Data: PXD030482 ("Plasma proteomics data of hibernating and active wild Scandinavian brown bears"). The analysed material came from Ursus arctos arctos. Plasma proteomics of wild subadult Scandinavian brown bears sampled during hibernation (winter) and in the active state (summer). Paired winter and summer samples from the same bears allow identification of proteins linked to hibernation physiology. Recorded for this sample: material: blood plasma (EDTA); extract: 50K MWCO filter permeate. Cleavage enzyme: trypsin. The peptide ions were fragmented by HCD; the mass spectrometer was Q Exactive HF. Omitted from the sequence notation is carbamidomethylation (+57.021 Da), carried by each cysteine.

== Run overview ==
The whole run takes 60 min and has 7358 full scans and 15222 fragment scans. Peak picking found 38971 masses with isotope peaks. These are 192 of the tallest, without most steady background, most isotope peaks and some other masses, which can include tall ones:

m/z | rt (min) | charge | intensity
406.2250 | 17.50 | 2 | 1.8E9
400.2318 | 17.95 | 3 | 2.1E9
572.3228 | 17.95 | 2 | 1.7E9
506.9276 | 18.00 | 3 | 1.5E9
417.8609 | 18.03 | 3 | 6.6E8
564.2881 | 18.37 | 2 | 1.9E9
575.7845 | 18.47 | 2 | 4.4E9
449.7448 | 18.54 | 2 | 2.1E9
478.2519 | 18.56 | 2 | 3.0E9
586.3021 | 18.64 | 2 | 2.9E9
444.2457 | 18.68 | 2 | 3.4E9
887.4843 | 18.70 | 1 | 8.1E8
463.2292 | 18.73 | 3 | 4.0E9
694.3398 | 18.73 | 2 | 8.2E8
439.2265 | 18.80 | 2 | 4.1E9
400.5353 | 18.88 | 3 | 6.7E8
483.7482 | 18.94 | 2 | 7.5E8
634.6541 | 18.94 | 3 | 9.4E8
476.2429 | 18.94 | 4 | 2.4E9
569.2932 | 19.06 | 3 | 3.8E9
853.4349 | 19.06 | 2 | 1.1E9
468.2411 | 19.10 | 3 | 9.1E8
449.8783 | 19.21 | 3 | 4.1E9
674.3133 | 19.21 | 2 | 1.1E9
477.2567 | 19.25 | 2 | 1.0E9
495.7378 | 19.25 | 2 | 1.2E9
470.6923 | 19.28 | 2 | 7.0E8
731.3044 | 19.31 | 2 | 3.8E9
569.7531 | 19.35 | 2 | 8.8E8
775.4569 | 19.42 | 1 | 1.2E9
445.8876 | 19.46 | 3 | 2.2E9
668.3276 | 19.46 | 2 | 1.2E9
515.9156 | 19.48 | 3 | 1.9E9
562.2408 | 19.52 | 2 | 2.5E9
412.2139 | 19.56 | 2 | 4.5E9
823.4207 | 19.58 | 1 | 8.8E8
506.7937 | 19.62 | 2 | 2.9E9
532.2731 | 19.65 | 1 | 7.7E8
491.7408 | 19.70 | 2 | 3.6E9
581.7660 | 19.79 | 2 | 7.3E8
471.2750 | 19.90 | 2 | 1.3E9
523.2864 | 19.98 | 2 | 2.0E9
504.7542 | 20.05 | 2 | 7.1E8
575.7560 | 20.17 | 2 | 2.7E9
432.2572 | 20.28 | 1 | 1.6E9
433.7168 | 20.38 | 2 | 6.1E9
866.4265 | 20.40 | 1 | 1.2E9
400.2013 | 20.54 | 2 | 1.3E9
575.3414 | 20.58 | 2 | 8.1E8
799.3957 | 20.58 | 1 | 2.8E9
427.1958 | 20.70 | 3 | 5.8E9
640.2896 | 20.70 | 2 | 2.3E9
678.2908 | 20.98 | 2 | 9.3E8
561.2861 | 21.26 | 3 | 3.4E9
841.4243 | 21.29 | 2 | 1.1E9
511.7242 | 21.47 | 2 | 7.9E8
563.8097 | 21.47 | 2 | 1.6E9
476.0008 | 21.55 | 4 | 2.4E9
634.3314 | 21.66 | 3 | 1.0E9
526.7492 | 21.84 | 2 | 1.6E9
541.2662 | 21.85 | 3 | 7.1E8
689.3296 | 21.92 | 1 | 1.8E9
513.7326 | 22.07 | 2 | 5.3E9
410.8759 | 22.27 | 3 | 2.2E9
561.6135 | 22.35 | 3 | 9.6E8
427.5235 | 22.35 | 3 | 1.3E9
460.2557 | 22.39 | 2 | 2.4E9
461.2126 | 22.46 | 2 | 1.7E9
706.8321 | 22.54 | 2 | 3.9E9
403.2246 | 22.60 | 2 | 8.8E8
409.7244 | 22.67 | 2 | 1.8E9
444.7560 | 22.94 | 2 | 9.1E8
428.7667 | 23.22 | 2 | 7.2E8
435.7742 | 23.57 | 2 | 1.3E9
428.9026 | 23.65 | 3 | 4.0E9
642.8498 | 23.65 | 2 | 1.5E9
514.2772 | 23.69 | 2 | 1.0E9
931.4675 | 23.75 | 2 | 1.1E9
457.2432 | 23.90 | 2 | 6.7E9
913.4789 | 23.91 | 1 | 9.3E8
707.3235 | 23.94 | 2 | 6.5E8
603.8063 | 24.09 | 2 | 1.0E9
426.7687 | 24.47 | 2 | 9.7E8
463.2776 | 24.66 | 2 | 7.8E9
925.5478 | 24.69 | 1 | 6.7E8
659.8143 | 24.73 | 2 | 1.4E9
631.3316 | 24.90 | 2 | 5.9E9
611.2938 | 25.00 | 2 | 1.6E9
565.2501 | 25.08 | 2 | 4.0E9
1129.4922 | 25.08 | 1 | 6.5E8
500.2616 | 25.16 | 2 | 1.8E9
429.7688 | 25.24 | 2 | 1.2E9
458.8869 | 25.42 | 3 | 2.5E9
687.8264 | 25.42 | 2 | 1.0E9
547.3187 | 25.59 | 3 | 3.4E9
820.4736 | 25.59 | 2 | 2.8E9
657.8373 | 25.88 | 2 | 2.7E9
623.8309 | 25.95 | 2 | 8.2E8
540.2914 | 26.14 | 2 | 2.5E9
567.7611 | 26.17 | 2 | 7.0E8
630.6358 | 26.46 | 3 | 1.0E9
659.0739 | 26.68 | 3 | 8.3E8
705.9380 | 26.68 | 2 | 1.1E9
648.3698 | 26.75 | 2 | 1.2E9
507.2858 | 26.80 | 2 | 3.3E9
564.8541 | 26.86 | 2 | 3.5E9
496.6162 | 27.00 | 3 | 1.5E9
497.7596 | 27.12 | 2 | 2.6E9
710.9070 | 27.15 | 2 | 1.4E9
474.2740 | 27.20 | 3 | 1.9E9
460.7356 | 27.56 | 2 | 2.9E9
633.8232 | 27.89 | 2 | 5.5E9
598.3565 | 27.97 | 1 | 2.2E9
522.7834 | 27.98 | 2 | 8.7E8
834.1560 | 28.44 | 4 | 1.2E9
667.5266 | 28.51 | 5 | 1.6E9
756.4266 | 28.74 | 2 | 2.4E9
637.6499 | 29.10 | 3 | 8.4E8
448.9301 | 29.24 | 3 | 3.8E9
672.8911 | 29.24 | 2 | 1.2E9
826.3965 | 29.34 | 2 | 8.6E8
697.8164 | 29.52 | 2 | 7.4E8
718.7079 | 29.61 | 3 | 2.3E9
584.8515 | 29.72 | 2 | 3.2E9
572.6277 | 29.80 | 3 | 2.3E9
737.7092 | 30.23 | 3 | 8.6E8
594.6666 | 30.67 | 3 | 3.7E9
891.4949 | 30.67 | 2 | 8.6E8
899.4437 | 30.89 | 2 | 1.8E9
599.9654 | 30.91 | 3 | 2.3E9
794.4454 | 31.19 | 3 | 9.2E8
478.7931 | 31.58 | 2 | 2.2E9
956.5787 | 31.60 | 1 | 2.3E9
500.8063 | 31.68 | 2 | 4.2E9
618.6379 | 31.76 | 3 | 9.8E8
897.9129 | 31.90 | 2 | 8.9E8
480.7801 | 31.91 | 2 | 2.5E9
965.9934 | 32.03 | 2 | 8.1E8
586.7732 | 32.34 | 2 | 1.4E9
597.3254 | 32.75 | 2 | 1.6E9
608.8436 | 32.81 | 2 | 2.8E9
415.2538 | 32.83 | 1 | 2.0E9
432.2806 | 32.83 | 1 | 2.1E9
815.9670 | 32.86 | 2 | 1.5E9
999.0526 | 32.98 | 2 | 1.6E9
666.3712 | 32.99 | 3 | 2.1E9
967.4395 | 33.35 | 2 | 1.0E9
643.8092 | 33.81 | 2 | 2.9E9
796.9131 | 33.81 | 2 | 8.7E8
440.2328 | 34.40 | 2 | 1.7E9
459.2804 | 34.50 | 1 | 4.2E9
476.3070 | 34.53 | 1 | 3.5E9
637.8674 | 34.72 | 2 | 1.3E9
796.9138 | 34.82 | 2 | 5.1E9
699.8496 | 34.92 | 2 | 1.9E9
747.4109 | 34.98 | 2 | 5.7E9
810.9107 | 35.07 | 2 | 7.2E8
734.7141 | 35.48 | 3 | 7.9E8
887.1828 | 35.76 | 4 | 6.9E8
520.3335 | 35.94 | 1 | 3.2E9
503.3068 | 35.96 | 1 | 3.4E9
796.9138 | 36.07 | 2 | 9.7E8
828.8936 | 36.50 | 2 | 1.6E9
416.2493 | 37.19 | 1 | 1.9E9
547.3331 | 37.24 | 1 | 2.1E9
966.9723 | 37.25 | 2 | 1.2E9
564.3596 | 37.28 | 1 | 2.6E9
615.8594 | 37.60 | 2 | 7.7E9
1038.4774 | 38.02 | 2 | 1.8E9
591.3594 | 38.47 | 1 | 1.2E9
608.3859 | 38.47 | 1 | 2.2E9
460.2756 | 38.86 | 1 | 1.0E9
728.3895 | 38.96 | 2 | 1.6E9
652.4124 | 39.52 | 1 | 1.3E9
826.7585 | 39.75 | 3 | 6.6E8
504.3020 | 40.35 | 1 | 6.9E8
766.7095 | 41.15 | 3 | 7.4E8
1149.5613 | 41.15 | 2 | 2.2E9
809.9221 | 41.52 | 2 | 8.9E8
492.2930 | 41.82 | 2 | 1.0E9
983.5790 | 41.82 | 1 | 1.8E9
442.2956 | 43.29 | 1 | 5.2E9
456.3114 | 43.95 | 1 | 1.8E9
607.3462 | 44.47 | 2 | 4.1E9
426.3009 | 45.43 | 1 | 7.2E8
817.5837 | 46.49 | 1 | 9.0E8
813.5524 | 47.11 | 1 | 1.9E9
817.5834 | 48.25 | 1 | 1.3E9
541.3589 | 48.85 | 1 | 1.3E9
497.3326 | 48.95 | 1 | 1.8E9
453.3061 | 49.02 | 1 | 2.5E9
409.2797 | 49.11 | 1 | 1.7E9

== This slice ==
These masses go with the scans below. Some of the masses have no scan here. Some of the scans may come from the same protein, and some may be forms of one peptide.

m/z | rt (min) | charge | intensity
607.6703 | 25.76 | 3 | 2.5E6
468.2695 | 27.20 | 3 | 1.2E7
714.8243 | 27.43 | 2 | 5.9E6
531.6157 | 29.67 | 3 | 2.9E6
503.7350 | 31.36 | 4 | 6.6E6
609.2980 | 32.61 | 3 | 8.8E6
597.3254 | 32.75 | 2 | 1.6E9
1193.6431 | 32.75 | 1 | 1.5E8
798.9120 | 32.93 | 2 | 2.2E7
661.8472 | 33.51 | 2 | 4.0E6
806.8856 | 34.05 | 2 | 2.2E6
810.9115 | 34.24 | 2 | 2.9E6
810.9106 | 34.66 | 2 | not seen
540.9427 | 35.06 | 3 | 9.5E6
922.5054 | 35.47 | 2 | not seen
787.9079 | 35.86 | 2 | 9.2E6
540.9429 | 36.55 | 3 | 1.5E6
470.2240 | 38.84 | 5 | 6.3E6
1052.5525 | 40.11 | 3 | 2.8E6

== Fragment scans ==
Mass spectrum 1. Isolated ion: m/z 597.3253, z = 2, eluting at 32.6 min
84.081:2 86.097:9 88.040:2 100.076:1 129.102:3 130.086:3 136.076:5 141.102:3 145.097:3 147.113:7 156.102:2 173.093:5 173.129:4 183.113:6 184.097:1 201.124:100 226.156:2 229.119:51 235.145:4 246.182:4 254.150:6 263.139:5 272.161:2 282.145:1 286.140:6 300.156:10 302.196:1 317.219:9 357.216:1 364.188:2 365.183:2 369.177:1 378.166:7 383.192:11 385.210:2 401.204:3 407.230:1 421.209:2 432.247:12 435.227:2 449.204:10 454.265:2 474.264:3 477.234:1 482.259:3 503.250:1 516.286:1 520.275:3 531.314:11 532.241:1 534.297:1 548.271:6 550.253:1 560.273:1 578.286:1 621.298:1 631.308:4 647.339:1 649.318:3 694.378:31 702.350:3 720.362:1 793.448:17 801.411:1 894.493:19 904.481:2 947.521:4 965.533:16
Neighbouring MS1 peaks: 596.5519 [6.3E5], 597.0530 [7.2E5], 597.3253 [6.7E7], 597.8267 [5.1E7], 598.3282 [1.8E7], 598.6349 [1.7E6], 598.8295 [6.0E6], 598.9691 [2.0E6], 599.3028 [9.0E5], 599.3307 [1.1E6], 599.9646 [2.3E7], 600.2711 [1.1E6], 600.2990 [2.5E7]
Labelled peaks: 84.081: imm. K-NH3, 86.097: imm. L/I, 88.040: a1, 129.102: y1-H2O, 130.086: y1-NH3, 136.076: imm. Y, 145.097: internal AT-CO, 147.113: y1, 173.093: internal AT, 201.124: a2, 229.119: b2, 235.145: internal VY-CO, 246.182: y2, 263.139: internal VY, 272.161: a3, 282.145: b3-H2O, 286.140: internal VDA, 300.156: b3, 317.219: y3, 364.188: internal TVY, 378.166: internal YVD, 383.192: b4-H2O, 385.210: internal VDAV, 401.204: b4, 432.247: y4, 435.227: internal ATVY, 449.204: internal YVDA, 474.264: y9-H2O++, 477.234: internal VYVD, 482.259: b5-H2O, 531.314: y5, 694.378: y6, 793.448: y7, 894.493: y8, 947.521: y9-H2O, 965.533: y9
Leading candidate: DLATVYVDAVK (0.99)
Source protein: Apolipoprotein A-I (APOA1, A0A452S0P0, Ursus americanus)

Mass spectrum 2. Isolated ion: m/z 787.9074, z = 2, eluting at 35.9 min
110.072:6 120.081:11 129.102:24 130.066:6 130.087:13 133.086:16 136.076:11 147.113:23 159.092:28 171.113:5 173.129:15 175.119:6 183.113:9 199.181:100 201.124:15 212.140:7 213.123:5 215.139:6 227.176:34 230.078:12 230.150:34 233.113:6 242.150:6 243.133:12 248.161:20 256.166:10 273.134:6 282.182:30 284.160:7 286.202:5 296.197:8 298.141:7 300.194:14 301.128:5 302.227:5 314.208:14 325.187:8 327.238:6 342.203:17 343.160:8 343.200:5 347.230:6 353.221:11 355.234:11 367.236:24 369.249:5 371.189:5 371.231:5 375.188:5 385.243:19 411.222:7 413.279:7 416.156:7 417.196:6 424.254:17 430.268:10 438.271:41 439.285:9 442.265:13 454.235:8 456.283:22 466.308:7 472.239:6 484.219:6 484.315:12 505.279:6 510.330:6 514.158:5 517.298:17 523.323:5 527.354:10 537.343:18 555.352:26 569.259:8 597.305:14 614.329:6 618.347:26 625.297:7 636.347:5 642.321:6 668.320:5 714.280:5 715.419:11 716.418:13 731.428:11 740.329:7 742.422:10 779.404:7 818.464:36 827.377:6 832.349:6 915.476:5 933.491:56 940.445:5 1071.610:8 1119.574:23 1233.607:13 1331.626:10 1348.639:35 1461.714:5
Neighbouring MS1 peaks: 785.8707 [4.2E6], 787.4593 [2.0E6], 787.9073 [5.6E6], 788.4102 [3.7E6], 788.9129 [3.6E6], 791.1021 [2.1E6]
Labelled peaks: none made
Leading candidate: unknown

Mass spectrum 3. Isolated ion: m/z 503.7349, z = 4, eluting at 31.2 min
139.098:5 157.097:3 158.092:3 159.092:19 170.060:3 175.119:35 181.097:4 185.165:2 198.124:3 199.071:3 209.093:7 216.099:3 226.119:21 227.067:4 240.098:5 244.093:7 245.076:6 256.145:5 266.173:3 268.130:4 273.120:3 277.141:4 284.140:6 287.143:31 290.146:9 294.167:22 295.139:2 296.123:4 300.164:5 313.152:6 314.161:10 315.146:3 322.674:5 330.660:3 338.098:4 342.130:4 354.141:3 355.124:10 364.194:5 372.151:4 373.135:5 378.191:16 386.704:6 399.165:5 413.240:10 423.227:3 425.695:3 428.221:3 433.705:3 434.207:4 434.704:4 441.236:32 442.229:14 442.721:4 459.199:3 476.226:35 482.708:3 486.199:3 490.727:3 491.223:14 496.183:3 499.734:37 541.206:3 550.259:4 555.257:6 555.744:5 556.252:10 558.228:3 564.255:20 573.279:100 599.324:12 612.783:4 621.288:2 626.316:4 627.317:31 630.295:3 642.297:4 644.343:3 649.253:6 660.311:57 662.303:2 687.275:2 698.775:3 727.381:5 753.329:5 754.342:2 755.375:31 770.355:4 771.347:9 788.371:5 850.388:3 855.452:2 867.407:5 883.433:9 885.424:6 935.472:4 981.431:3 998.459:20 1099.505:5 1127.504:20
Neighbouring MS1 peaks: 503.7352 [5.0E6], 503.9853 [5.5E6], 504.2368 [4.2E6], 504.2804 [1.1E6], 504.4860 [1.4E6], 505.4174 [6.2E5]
Labelled peaks: 158.092: y1-NH3, 159.092: imm. W, 175.119: y1, 198.124: internal PQ-CO, 216.099: internal QS, 226.119: internal PQ, 227.067: internal DE-H2O, 244.093: internal QD, 245.076: internal DE, 256.145: internal PW-CO, 266.173: a2, 273.120: y2-NH3, 277.141: b2-NH3, 284.140: internal PW, 287.143: y4++, 290.146: y2, 294.167: b2, 295.139: internal PQS-H2O, 313.152: internal PQS, 314.161: b4++, 315.146: internal WQ, 330.660: y5++, 342.130: internal DEP, 355.124: internal QDE-H2O, 372.151: internal QQD, 373.135: internal QDE, 378.191: b5++, 399.165: internal PWD, 413.240: a3, 423.227: b3-H2O, 433.705: b6-NH3++, 434.207: y7-H2O++, 434.704: y7-NH3++, 441.236: b3, 459.199: y3-NH3, 476.226: y3, 486.199: internal SPWD, 490.727: b7-H2O++, 491.223: b7-NH3++, 499.734: b7++, 555.744: b8-NH3++, 556.252: y4-NH3, 558.228: internal WQQD, 564.255: b8++, 573.279: y4, 599.324: a4, 612.783: b9++, 627.317: b4, 642.297: y5-H2O, 660.311: y5, 727.381: a5, 755.375: b5, 770.355: y6-H2O, 771.347: y6-NH3, 788.371: y6, 867.407: y7-H2O, 883.433: b6, 885.424: y7, 981.431: b7-NH3, 998.459: b7, 1099.505: a8, 1127.504: b8
Leading candidate: RHFWQQDEPQSPWDR (0.99)
Source protein: Apolipoprotein A-I (APOA1, A0A452S0P0, Ursus americanus)

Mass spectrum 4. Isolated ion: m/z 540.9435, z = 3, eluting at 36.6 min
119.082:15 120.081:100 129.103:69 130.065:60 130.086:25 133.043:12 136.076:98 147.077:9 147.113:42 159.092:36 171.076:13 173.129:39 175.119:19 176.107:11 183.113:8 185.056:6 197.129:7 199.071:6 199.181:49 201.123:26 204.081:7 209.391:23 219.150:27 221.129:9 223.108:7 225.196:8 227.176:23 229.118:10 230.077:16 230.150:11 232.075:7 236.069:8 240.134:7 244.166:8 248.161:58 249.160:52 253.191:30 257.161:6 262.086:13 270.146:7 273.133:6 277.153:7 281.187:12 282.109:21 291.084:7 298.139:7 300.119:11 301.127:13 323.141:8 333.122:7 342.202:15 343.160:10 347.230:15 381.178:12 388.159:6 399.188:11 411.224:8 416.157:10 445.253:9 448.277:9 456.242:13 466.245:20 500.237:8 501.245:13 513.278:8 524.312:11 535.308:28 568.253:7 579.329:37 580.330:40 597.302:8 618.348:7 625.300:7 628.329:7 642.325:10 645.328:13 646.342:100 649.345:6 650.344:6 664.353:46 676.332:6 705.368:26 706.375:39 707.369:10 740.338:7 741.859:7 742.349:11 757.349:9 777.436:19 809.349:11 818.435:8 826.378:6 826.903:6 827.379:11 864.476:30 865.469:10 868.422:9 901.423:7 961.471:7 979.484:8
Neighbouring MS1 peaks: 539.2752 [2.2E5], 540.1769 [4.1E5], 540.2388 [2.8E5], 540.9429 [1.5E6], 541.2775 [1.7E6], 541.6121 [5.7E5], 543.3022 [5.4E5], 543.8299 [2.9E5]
Labelled peaks: 129.103: y1-H2O, 130.086: y1-NH3, 147.113: y1, 159.092: imm. W, 199.181: a2, 227.176: b2, 230.150: y2-H2O, 248.161: y2, 342.202: b3, 343.160: internal LDN, 347.230: y3, 416.157: internal DNW, 448.277: y4, 456.242: b4, 535.308: y5, 625.300: b5-NH3, 642.325: b5, 646.342: y6-H2O, 664.353: y6, 757.349: b6, 777.436: y7, 826.378: b7-H2O, 864.476: y8, 979.484: y9
Leading candidate: LLDNWDSLT[+27.9949]STVTK (0.85) / other (0.15)
Source protein: Apolipoprotein A-I (APOA1, A0A452S0P0, Ursus americanus)

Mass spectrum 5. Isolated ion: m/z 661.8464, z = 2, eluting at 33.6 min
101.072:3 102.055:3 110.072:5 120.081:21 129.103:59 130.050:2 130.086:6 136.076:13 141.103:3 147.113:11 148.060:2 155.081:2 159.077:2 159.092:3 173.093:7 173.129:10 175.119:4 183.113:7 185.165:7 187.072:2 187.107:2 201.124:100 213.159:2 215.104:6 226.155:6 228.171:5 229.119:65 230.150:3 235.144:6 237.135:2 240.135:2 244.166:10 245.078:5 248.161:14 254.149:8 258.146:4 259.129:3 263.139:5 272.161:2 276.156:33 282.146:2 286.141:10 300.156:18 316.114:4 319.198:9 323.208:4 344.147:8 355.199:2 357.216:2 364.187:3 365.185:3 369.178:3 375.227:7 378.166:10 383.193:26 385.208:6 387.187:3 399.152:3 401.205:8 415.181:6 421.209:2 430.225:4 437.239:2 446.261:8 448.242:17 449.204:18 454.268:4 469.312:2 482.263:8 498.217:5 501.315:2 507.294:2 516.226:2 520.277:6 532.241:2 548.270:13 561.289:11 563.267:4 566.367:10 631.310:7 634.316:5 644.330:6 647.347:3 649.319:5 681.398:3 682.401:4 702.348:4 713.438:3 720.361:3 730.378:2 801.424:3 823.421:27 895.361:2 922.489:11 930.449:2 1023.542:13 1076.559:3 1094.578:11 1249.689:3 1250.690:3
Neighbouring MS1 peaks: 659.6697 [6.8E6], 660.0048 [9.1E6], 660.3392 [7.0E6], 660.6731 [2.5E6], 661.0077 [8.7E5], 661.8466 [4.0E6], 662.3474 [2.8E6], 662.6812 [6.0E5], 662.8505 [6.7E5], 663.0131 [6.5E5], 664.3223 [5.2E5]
Relative to scan 1, the neutral mass is about 129.04 Da heavier. The peaks in common include scan 1's b2, b3 and b4. Moved by the same mass: that scan's y1 to 276.156 (y2 here), y2 to 375.227 (y3 here), y3 to 446.261 (y4 here), y4 to 561.289 (y5 here), y6 to 823.421 (y7 here).
Labelled peaks: 102.055: imm. E, 130.050: y1-H2O, 136.076: imm. Y, 148.060: y1, 155.081: internal AT-H2O, 159.077: internal DA-CO, 173.093: internal AT, 187.072: internal DA, 187.107: internal VD-CO, 201.124: a2, 215.104: internal VD, 228.171: internal VK, 229.119: b2, 235.144: internal VY-CO, 258.146: y2-H2O, 259.129: y2-NH3, 263.139: internal VY, 272.161: a3, 276.156: y2, 282.146: b3-H2O, 286.141: internal VDA, 300.156: b3, 357.216: y3-H2O, 364.187: internal TVY, 375.227: y3, 378.166: internal YVD, 383.193: b4-H2O, 385.208: internal VDAV, 401.205: b4, 446.261: y4, 449.204: internal YVDA, 482.263: b5-H2O, 561.289: y5, 823.421: y7, 922.489: y8, 930.449: b9-H2O, 1023.542: y9, 1076.559: y10-H2O, 1094.578: y10
Leading candidate: DLATVYVDAVKE (0.99)
Source protein: Apolipoprotein A-I (APOA1, A0A452S0P0, Ursus americanus)

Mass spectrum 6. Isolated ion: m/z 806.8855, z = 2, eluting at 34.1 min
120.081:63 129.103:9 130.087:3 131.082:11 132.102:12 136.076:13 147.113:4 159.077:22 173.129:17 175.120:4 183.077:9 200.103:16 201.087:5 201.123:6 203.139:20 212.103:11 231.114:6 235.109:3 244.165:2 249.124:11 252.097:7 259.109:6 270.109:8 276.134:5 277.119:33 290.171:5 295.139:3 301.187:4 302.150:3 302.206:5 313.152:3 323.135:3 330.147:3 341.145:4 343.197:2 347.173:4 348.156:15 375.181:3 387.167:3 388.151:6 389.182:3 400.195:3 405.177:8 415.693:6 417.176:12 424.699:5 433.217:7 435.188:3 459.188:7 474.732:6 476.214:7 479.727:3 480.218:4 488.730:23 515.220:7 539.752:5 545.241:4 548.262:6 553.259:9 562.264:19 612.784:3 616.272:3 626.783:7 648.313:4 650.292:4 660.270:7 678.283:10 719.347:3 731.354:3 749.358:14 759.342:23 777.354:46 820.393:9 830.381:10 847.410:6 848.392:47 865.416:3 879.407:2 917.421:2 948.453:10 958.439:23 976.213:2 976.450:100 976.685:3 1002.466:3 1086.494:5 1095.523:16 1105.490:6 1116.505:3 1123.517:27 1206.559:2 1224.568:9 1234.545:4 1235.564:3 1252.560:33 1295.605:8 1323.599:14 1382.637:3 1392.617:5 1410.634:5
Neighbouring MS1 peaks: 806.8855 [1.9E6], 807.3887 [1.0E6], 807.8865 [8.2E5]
Labelled peaks: 120.081: imm. F, 132.102: y1, 136.076: imm. Y, 159.077: a2, 183.077: internal EA-H2O, 200.103: internal AQ, 201.087: internal EA, 203.139: y2, 249.124: internal FE-CO, 259.109: internal FE-H2O, 276.134: internal QF, 277.119: internal FE, 290.171: y3, 330.147: internal FEA-H2O, 343.197: y4-H2O, 347.173: internal AQF, 348.156: internal FEA, 387.167: internal QFE-H2O, 389.182: b7++, 400.195: b4, 405.177: internal QFE, 415.693: b8-H2O++, 424.699: b8++, 435.188: internal FEAS, 476.214: internal AQFE, 479.727: b9-H2O++, 480.218: b9-NH3++, 488.730: b9++, 515.220: b5, 553.259: b10-H2O++, 562.264: b10++, 626.783: b11++, 650.292: a6, 660.270: b6-H2O, 678.283: b6, 749.358: a7, 759.342: b7-H2O, 777.354: b7, 820.393: a8, 830.381: b8-H2O, 848.392: b8, 948.453: a9, 958.439: b9-H2O, 976.450: b9, 1095.523: a10, 1123.517: b10, 1224.568: a11, 1234.545: b11-H2O, 1252.560: b11, 1295.605: a12, 1323.599: b12, 1382.637: a13, 1392.617: b13-H2O, 1410.634: b13
Leading candidate: EGGRDYVAQFEASAL (0.99)
Source protein: Apolipoprotein A-I (APOA1, A0A452S0P0, Ursus americanus)

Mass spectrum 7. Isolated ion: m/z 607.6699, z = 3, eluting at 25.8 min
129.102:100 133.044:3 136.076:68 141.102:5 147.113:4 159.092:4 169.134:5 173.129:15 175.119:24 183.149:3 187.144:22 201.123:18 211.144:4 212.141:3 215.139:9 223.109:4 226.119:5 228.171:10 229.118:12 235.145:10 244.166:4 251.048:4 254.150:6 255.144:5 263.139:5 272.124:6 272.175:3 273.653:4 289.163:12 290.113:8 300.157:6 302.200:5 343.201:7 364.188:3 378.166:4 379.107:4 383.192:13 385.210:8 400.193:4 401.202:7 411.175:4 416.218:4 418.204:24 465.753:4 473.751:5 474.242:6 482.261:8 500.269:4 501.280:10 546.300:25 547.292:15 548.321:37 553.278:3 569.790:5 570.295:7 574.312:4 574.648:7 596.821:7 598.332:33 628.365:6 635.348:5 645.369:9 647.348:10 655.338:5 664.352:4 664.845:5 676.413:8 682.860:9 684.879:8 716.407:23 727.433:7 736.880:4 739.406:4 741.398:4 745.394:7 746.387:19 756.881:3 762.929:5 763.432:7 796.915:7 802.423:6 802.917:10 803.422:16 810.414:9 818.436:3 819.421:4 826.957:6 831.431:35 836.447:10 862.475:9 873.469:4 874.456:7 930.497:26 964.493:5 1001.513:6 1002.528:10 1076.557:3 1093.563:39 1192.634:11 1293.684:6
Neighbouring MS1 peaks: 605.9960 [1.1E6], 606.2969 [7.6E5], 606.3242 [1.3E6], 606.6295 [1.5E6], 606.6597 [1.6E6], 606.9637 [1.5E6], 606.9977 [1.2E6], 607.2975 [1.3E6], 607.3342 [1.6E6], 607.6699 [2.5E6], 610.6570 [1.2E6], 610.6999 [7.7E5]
Labelled peaks: 136.076: imm. Y, 175.119: y1, 211.144: b2-NH3, 228.171: b2, 273.653: y5++, 289.163: y3, 300.157: internal DLA, 343.201: b3, 364.188: internal TVY, 378.166: internal YVD, 385.210: internal VDAV, 400.193: y4-H2O, 401.202: internal DLAT, 416.218: y8++, 418.204: y4, 465.753: y9++, 546.300: y5, 547.292: y10++, 574.312: y16+++, 574.648: y16+++ iso1, 596.821: y11++, 628.365: b6, 645.369: y6, 647.348: y12++, 682.860: y13++, 716.407: y7, 727.433: b7, 739.406: y14++, 796.915: y15++, 831.431: y8, 873.469: b8-NH3, 930.497: y9, 1093.563: y10, 1192.634: y11, 1293.684: y12
Leading candidate: VKDLATVYVDAVKEGGR picked at isotope +1 (0.99)
Source protein: Apolipoprotein A-I (APOA1, A0A452S0P0, Ursus americanus)

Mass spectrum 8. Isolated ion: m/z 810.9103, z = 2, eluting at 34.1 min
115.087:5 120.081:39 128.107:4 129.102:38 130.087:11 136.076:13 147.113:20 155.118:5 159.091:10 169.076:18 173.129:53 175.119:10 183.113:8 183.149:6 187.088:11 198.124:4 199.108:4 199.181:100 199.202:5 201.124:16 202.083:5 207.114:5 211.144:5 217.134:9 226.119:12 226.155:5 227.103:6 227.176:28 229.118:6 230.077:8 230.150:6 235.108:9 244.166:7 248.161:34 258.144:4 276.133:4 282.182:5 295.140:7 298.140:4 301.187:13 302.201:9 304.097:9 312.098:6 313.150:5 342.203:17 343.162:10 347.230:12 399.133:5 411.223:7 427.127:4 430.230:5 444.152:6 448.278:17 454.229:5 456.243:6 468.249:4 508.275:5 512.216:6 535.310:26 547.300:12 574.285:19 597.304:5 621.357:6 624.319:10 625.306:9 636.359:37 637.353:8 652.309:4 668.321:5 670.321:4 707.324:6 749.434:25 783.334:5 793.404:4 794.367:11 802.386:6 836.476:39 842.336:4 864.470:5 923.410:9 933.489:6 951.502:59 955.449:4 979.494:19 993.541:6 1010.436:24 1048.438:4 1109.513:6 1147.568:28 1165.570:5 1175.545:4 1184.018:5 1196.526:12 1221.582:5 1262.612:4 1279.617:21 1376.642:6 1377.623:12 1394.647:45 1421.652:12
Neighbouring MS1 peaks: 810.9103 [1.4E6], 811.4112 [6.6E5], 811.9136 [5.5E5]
Labelled peaks: none made
Leading candidate: unidentified

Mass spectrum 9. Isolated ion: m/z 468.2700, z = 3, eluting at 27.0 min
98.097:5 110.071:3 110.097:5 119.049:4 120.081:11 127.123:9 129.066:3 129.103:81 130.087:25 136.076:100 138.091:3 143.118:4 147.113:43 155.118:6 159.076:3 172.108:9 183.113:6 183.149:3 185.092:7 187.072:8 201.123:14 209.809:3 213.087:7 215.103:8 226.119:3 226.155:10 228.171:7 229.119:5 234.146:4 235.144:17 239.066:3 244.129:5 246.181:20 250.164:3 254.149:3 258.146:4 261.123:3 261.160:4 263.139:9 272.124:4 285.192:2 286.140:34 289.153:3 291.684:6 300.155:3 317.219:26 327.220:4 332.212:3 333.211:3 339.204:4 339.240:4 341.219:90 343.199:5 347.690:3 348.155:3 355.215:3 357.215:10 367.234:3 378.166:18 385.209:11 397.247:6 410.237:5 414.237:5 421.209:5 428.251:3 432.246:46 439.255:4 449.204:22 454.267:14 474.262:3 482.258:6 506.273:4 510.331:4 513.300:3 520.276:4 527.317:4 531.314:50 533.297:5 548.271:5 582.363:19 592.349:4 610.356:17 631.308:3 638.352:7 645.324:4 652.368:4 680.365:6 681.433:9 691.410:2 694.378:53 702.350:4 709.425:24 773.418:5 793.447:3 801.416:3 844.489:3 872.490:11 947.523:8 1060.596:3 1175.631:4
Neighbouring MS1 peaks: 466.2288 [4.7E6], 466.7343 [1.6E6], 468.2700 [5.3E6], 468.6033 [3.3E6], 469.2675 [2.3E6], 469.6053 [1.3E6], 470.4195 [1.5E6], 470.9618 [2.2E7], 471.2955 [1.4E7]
Against scan 1, the neutral mass is about 209.15 Da heavier. Shared peaks include that scan's y1, y2, y3, y4, y5, y6 and y7. Moved by the same mass: scan 1's b4 to 610.356 (b6 here).
Labelled peaks: 129.103: y1-H2O, 130.087: y1-NH3, 136.076: imm. Y, 147.113: y1, 155.118: internal T[-18.0106]V-CO, 159.076: internal DA-CO, 183.113: internal T[-18.0106]V, 187.072: internal DA, 201.123: internal DL-CO, 215.103: internal VD, 228.171: b2, 229.119: internal DL, 235.144: internal VY-CO, 244.129: internal KD, 246.181: y2, 254.149: internal AT[-18.0106]V, 263.139: internal VY, 286.140: internal VDA, 300.155: internal DLA, 317.219: y3, 343.199: b3, 347.690: y6++, 355.215: b7++, 357.215: internal KDL, 367.234: internal LAT[-18.0106]V, 378.166: internal YVD, 385.209: internal VDAV, 414.237: y4-H2O, 428.251: internal KDLA, 432.246: y4, 439.255: b4-NH3, 449.204: internal YVDA, 474.262: y9++, 513.300: y5-H2O, 527.317: b5, 531.314: y5, 582.363: a6, 592.349: b6-H2O, 610.356: b6, 652.368: y12++, 681.433: a7, 691.410: b7-H2O, 694.378: y6, 709.425: b7, 793.447: y7, 844.489: a8, 872.490: b8, 947.523: y9, 1060.596: y10, 1175.631: y11
Leading candidate: VKDLAT[-18.0106]VYVDAVK (0.90)
Source protein: Apolipoprotein A-I (APOA1, A0A452S0P0, Ursus americanus)

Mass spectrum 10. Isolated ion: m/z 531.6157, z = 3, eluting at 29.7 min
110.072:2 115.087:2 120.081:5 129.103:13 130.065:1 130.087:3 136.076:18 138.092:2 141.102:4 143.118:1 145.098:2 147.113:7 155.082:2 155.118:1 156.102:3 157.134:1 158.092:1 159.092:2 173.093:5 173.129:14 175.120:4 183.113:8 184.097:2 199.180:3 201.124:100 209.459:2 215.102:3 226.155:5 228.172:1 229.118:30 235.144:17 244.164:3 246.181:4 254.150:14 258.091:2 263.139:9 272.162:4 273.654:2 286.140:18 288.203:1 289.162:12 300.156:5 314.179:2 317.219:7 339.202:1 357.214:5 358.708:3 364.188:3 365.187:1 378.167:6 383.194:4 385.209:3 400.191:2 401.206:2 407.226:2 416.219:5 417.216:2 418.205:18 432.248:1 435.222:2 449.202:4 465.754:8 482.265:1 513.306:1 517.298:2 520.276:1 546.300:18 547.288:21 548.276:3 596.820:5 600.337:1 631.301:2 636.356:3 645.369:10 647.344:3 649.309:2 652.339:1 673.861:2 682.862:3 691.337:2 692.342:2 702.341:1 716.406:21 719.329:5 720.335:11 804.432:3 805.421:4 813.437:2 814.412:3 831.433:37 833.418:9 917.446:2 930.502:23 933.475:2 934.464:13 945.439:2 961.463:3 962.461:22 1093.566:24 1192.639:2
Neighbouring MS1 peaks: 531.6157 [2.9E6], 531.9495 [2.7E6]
Against scan 5, this peptide measures about 270.15 Da heavier. The peaks in common include that scan's b2, b3 and b4. Shifted by that mass: scan 5's y1 to 418.205 (y4 here), y2 to 546.300 (y5 here), y3 to 645.369 (y6 here), y4 to 716.406 (y7 here), y5 to 831.433 (y8 here).
Labelled peaks: 136.076: imm. Y, 145.098: internal AT-CO, 155.082: internal AT-H2O, 158.092: y1-NH3, 173.093: internal AT, 175.120: y1, 201.124: a2, 215.102: internal VD, 228.172: internal VK, 229.118: b2, 235.144: internal VY-CO, 263.139: internal VY, 272.162: a3, 273.654: y5++, 286.140: internal VDA, 289.162: y3, 300.156: b3, 314.179: y6-H2O++, 339.202: internal VKE-H2O, 357.214: internal VKE, 358.708: y7++, 364.188: internal TVY, 378.167: internal YVD, 383.194: b4-H2O, 385.209: internal VDAV, 400.191: y4-H2O, 401.206: b4, 416.219: y8++, 418.205: y4, 435.222: internal ATVY, 449.202: internal YVDA, 465.754: y9++, 482.265: b5-H2O, 546.300: y5, 547.288: y10++, 596.820: y11++, 645.369: y6, 647.344: y12++, 673.861: y13-H2O++, 682.862: y13++, 716.406: y7, 814.412: y8-NH3, 831.433: y8, 930.502: y9, 1093.566: y10, 1192.639: y11
Leading candidate: DLATVYVDAVKEGGR (0.99)
Source protein: Apolipoprotein A-I (APOA1, A0A452S0P0, Ursus americanus)

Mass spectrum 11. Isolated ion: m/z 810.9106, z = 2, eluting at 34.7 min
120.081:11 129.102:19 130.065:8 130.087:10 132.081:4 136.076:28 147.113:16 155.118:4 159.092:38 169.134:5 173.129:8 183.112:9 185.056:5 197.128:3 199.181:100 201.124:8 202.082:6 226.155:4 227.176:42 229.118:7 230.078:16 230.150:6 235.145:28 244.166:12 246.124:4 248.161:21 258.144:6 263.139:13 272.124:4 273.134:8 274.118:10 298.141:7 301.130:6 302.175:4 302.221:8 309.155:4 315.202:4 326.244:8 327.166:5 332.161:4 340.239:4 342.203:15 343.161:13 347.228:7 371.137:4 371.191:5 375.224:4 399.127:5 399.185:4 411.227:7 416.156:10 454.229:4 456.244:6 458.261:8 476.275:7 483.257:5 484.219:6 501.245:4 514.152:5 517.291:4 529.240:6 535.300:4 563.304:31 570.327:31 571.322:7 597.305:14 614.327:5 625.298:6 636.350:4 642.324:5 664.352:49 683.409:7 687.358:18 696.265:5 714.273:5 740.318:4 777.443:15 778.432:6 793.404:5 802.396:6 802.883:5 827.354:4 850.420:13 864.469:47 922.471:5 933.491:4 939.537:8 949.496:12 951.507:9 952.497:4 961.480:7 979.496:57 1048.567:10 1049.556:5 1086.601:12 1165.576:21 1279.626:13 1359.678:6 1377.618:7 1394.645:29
Same neutral mass as scan 4, in a different charge state, but 2 min earlier. A modification may sit on another residue here, which would move the fragments between the two sites. The peaks in common include scan 4's b5, y1, y2, y3, y6, y7, y8 and y9.
Labelled peaks: 129.102: y1-H2O, 130.087: y1-NH3, 147.113: y1, 159.092: imm. W, 173.129: internal SL-CO, 183.112: internal SL-H2O, 199.181: a2, 201.124: internal SL, 202.082: internal DN-CO, 227.176: b2, 229.118: internal LD, 230.078: internal DN, 230.150: y2-H2O, 248.161: y2, 273.134: internal NW-CO, 301.130: internal NW, 342.203: b3, 343.161: internal LDN, 347.228: y3, 416.156: internal DNW, 456.244: b4, 458.261: y4-H2O, 476.275: y4, 529.240: internal LDNW, 563.304: y5, 614.327: a5, 625.298: b5-NH3, 642.324: b5, 664.352: y6, 777.443: y7, 802.396: precursor-NH3++, 827.354: b7-NH3, 864.469: y8, 961.480: y9-H2O, 979.496: y9, 1165.576: y10, 1279.626: y11, 1377.618: y12-NH3, 1394.645: y12
Leading candidate: LLDNWDSLTST[+27.9949]VTK (0.80) / LLDNWDSLTS[+27.9949]TVTK (0.05) / other (0.15)
Source protein: Apolipoprotein A-I (APOA1, A0A452S0P0, Ursus americanus)

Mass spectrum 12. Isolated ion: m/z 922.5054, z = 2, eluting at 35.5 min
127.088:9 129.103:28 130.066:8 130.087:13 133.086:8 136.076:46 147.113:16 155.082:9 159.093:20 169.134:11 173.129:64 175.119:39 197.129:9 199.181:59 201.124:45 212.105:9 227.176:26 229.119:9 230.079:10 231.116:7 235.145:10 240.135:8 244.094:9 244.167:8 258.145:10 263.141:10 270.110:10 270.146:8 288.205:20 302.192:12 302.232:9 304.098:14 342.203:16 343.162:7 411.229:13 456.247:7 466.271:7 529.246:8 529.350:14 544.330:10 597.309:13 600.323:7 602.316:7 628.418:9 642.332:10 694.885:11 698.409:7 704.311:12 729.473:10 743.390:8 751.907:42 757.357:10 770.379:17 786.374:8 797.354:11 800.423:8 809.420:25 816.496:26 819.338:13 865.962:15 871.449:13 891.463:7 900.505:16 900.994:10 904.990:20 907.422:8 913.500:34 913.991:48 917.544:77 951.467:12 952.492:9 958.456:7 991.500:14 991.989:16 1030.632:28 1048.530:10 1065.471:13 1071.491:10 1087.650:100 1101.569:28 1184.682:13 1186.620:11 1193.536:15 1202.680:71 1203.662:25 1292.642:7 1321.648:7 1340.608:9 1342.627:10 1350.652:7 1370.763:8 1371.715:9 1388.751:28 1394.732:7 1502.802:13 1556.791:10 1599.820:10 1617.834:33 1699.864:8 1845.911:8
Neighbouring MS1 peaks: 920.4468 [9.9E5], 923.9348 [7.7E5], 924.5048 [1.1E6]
Labelled peaks: 159.093: imm. W, 173.129: internal SL-CO, 175.119: y1, 199.181: a2, 201.124: internal SL, 227.176: b2, 229.119: internal LD, 230.079: internal DN, 288.205: y2, 342.203: b3, 343.162: internal LDN, 456.247: b4, 529.246: internal LDNW, 544.330: y10++, 642.332: b5, 694.885: y12++, 743.390: y13-NH3++, 751.907: y13++, 757.357: b6, 800.423: y14-H2O++, 809.420: y14++, 865.962: y15++, 913.500: precursor-H2O++, 913.991: precursor-NH3++, 1087.650: y10, 1184.682: y11-H2O, 1202.680: y11, 1370.763: y12-H2O, 1388.751: y12, 1502.802: y13, 1556.791: b14, 1599.820: y14-H2O, 1617.834: y14
Leading candidate: LLDNWDSLTSTVT[-18.0106]KLR (0.20) / LLDNWDSLTST[-18.0106]VTKLR (0.20) / LLDNWDSLT[-18.0106]STVTKLR (0.20) / LLDNWDSLTS[-18.0106]TVTKLR (0.15) / other (0.25)
Source protein: Apolipoprotein A-I (APOA1, A0A452S0P0, Ursus americanus), if the peptide is right

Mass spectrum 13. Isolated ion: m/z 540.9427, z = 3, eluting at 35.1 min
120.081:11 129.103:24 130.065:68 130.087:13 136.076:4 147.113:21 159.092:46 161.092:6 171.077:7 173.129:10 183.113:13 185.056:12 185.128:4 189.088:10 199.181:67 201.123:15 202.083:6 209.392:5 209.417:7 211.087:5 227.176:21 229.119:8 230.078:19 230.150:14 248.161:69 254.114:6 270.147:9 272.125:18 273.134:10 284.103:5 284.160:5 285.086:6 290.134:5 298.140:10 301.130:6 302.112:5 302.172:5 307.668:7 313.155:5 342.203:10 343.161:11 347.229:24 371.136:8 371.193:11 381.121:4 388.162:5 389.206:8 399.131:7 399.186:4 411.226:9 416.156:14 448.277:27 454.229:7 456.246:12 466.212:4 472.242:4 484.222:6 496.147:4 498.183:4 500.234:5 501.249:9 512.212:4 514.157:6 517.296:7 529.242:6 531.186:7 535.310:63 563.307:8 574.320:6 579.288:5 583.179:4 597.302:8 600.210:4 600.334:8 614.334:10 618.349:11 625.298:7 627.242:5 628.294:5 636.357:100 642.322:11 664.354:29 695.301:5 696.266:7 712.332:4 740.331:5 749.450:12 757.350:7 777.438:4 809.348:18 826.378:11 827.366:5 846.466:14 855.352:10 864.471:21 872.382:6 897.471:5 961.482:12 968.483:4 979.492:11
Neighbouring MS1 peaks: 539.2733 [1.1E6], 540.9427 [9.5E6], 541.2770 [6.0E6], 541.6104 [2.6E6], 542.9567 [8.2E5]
The same precursor as scan 4. A modification may sit on another residue here, which would move the fragments between the two sites. The peaks in common include that scan's b6, y1, y2, y3, y4, y5, y8 and y9.
Labelled peaks: 129.103: y1-H2O, 130.087: y1-NH3, 147.113: y1, 159.092: imm. W, 161.092: internal TS-CO, 171.077: internal TS-H2O, 173.129: internal TV-CO, 183.113: internal TV-H2O, 189.088: internal TS, 199.181: a2, 201.123: internal TV, 202.083: internal DN-CO, 227.176: b2, 229.119: internal LD, 230.078: internal DN, 230.150: y2-H2O, 248.161: y2, 272.125: internal TST-H2O, 273.134: internal NW-CO, 284.160: internal LTS-H2O, 290.134: internal TST, 301.130: internal NW, 302.112: internal WD, 302.172: internal LTS, 342.203: b3, 343.161: internal LDN, 347.229: y3, 389.206: internal TSTV, 416.156: internal DNW, 448.277: y4, 456.246: b4, 517.296: y5-H2O, 529.242: internal LDNW, 531.186: internal DNWD, 535.310: y5, 614.334: a5, 618.349: y6-H2O, 625.298: b5-NH3, 636.357: y6, 642.322: b5, 740.331: b6-NH3, 749.450: y7, 757.350: b6, 846.466: y8-H2O, 855.352: b7-NH3, 864.471: y8, 872.382: b7, 961.482: y9-H2O, 979.492: y9
Leading candidate: LLDNWDS[+27.9949]LTSTVTK (0.80) / other (0.20)
Source protein: Apolipoprotein A-I (APOA1, A0A452S0P0, Ursus americanus), if the peptide is right

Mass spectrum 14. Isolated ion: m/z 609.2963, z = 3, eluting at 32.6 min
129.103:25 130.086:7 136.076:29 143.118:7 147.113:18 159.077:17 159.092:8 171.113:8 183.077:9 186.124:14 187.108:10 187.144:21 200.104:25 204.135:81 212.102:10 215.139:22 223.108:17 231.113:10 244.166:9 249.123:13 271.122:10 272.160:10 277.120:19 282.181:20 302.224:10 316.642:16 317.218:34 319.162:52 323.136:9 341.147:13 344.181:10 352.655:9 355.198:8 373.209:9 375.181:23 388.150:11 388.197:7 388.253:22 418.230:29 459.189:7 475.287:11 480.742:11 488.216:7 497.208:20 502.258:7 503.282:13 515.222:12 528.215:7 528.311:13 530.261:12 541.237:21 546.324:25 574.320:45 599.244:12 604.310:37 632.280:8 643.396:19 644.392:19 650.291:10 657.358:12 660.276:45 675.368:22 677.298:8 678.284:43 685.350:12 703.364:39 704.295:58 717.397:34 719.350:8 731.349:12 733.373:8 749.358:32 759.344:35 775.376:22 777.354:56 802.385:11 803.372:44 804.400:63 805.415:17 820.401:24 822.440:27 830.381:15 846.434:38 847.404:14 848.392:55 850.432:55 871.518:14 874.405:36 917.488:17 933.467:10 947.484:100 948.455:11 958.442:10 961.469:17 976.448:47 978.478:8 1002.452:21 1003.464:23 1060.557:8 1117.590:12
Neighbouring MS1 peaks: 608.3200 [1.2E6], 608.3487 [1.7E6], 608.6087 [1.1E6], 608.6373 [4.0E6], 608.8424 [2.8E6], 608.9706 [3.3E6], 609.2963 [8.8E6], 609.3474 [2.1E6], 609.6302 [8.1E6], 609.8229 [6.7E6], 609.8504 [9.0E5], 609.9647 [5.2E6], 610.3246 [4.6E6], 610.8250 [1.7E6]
Compared with scan 6, the neutral mass is about 213.11 Da heavier. Shared peaks include that scan's b5, b6, b7, b8 and b9. Shifted by that mass: that scan's y3 to 503.282 (y5 here).
Labelled peaks: 129.103: y1-H2O, 130.086: y1-NH3, 136.076: imm. Y, 147.113: y1, 159.077: a2, 186.124: y2-H2O, 187.108: y2-NH3, 204.135: y2, 317.218: y3, 388.253: y4, 480.742: y9-H2O++, 497.208: b5-H2O, 503.282: y5, 515.222: b5, 574.320: y6, 650.291: a6, 660.276: b6-H2O, 678.284: b6, 685.350: y7-H2O, 703.364: y7, 749.358: a7, 759.344: b7-H2O, 777.354: b7, 820.401: y15++, 830.381: b8-H2O, 848.392: b8, 850.432: y8, 948.455: a9, 958.442: b9-H2O, 961.469: y9-NH3, 976.448: b9
Leading candidate: EGGRDYVAQFEAS[+27.9949]ALGK (0.90)
Source protein: Apolipoprotein A-I (APOA1, A0A452S0P0, Ursus americanus)

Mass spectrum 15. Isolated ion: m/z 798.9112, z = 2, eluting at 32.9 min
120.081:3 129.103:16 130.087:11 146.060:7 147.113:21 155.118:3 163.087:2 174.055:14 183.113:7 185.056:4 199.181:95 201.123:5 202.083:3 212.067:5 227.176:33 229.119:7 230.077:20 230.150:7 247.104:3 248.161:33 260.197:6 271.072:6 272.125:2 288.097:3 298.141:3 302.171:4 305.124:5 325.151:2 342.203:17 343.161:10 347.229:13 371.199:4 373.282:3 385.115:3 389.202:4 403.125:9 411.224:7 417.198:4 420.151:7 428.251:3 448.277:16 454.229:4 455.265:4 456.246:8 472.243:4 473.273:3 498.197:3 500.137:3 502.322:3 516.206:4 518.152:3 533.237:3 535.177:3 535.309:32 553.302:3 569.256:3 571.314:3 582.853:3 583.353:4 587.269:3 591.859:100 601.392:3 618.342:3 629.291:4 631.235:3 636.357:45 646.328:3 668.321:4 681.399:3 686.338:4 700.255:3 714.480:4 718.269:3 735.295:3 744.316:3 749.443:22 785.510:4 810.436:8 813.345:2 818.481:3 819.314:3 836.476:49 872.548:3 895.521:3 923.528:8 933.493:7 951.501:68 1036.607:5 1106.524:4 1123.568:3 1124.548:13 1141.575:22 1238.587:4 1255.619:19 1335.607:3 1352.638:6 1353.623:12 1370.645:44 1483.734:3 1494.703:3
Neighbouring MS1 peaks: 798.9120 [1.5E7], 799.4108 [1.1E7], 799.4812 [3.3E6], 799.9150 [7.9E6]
Compared with scan 4, the neutral mass is about 24.00 Da lighter. The peaks in common include scan 4's b2, b3, b4, y1, y2, y3, y4 and y5.
Labelled peaks: 129.103: y1-H2O, 130.087: y1-NH3, 147.113: y1, 183.113: internal SL-H2O, 199.181: a2, 201.123: internal SL, 202.083: internal DN-CO, 227.176: b2, 229.119: internal LD, 230.077: internal DN, 230.150: y2-H2O, 248.161: y2, 302.171: internal SLT, 305.124: internal NW[+3.9949], 342.203: b3, 343.161: internal LDN, 347.229: y3, 389.202: internal SLTS, 417.198: internal DSLT, 420.151: internal DNW[+3.9949], 428.251: a4, 448.277: y4, 456.246: b4, 533.237: internal LDNW[+3.9949], 535.177: internal DNW[+3.9949]D, 535.309: y5, 618.342: y6-H2O, 629.291: b5-NH3, 636.357: y6, 744.316: b6-NH3, 749.443: y7, 836.476: y8, 933.493: y9-H2O, 951.501: y9, 1123.568: y10-H2O, 1124.548: y10-NH3, 1141.575: y10, 1238.587: y11-NH3, 1255.619: y11, 1352.638: y12-H2O, 1353.623: y12-NH3, 1370.645: y12, 1483.734: y13
Leading candidate: LLDNW[+3.9949]DSLTSTVTK (0.90)
Source protein: Apolipoprotein A-I (APOA1, A0A452S0P0, Ursus americanus)

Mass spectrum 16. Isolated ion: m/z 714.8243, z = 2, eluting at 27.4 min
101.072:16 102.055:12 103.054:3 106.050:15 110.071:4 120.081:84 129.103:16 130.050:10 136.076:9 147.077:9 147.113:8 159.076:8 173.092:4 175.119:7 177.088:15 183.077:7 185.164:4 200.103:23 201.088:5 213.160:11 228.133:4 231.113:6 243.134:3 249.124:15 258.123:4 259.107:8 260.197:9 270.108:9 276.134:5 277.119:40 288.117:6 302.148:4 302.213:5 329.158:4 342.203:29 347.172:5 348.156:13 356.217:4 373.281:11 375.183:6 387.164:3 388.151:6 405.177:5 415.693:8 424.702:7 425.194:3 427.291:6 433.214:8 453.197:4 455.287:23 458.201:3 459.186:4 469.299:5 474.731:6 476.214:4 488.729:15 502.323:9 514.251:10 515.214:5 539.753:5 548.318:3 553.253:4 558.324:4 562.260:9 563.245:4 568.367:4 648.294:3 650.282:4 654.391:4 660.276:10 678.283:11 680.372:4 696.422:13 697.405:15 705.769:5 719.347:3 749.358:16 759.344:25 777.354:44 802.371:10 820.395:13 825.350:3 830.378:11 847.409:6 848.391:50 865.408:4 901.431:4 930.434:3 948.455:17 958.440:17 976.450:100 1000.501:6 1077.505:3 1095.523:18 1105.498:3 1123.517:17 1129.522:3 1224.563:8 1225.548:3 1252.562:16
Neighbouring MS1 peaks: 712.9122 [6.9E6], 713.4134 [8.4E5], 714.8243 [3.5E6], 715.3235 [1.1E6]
Compared with scan 6, the neutral mass is about 184.12 Da lighter. Recurring here: scan 6's b7, b8, b8++, b9, b9++, b10, b10++ and b11. Shifted by that mass: scan 6's y3 to 106.050 (y1 here).
Labelled peaks: 101.072: imm. Q, 102.055: a1, 106.050: y1, 120.081: imm. F, 136.076: imm. Y, 159.076: a2, 173.092: internal EA-CO, 177.088: y2, 183.077: internal EA-H2O, 200.103: internal AQ, 201.088: internal EA, 249.124: internal FE-CO, 259.107: internal FE-H2O, 276.134: internal QF, 277.119: internal FE, 288.117: y3-H2O, 329.158: internal GRD, 347.172: internal AQF, 348.156: internal FEA, 387.164: internal QFE-H2O, 405.177: internal QFE, 415.693: b8-H2O++, 424.702: b8++, 453.197: y4, 476.214: internal AQFE, 488.729: b9++, 553.253: b10-H2O++, 562.260: b10++, 563.245: y5-H2O, 660.276: b6-H2O, 678.283: b6, 749.358: a7, 759.344: b7-H2O, 777.354: b7, 820.395: a8, 830.378: b8-H2O, 848.391: b8, 948.455: a9, 958.440: b9-H2O, 976.450: b9, 1095.523: a10, 1105.498: b10-H2O, 1123.517: b10, 1224.563: y11-H2O, 1225.548: y11-NH3, 1252.562: b11
Leading candidate: EGGRDYVAQFEAS (0.99)
Source protein: Apolipoprotein A-I (APOA1, A0A452S0P0, Ursus americanus)

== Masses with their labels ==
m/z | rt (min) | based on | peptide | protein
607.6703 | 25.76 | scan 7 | VKDLATVYVDAVKEGGR picked at isotope +1 | APOA1
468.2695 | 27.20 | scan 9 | VKDLAT[-18.0106]VYVDAVK | APOA1
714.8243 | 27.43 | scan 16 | EGGRDYVAQFEAS | APOA1
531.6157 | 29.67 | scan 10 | DLATVYVDAVKEGGR | APOA1
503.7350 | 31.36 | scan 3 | RHFWQQDEPQSPWDR | APOA1
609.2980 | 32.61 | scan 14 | EGGRDYVAQFEAS[+27.9949]ALGK | APOA1
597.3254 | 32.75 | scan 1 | DLATVYVDAVK | APOA1
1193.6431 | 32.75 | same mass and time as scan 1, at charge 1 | DLATVYVDAVK | APOA1
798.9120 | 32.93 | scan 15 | LLDNW[+3.9949]DSLTSTVTK | APOA1
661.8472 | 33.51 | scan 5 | DLATVYVDAVKE | APOA1
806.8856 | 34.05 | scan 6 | EGGRDYVAQFEASAL | APOA1
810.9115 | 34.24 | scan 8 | not assigned | -
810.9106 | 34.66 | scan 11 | LLDNWDSLTST[+27.9949]VTK (site uncertain) | APOA1
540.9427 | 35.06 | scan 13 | LLDNWDS[+27.9949]LTSTVTK (uncertain) | APOA1, if the peptide is right
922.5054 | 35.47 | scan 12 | LLDNWDSLTSTVT[-18.0106]KLR (only a guess) | APOA1, if the peptide is right
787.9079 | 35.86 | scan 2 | not assigned | -
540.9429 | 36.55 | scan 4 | LLDNWDSLT[+27.9949]STVTK | APOA1
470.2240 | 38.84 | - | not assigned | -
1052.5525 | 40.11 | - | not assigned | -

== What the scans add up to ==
- Scans 1, 3, 4, 5, 6, 7, 9, 10, 11, 14, 15 and 16: 10 peptides of Apolipoprotein A-I (APOA1, A0A452S0P0, Ursus americanus). These scans cover residues 19-63 and 69-82 of its 266 residues. Scans 12 and 13 may belong here too.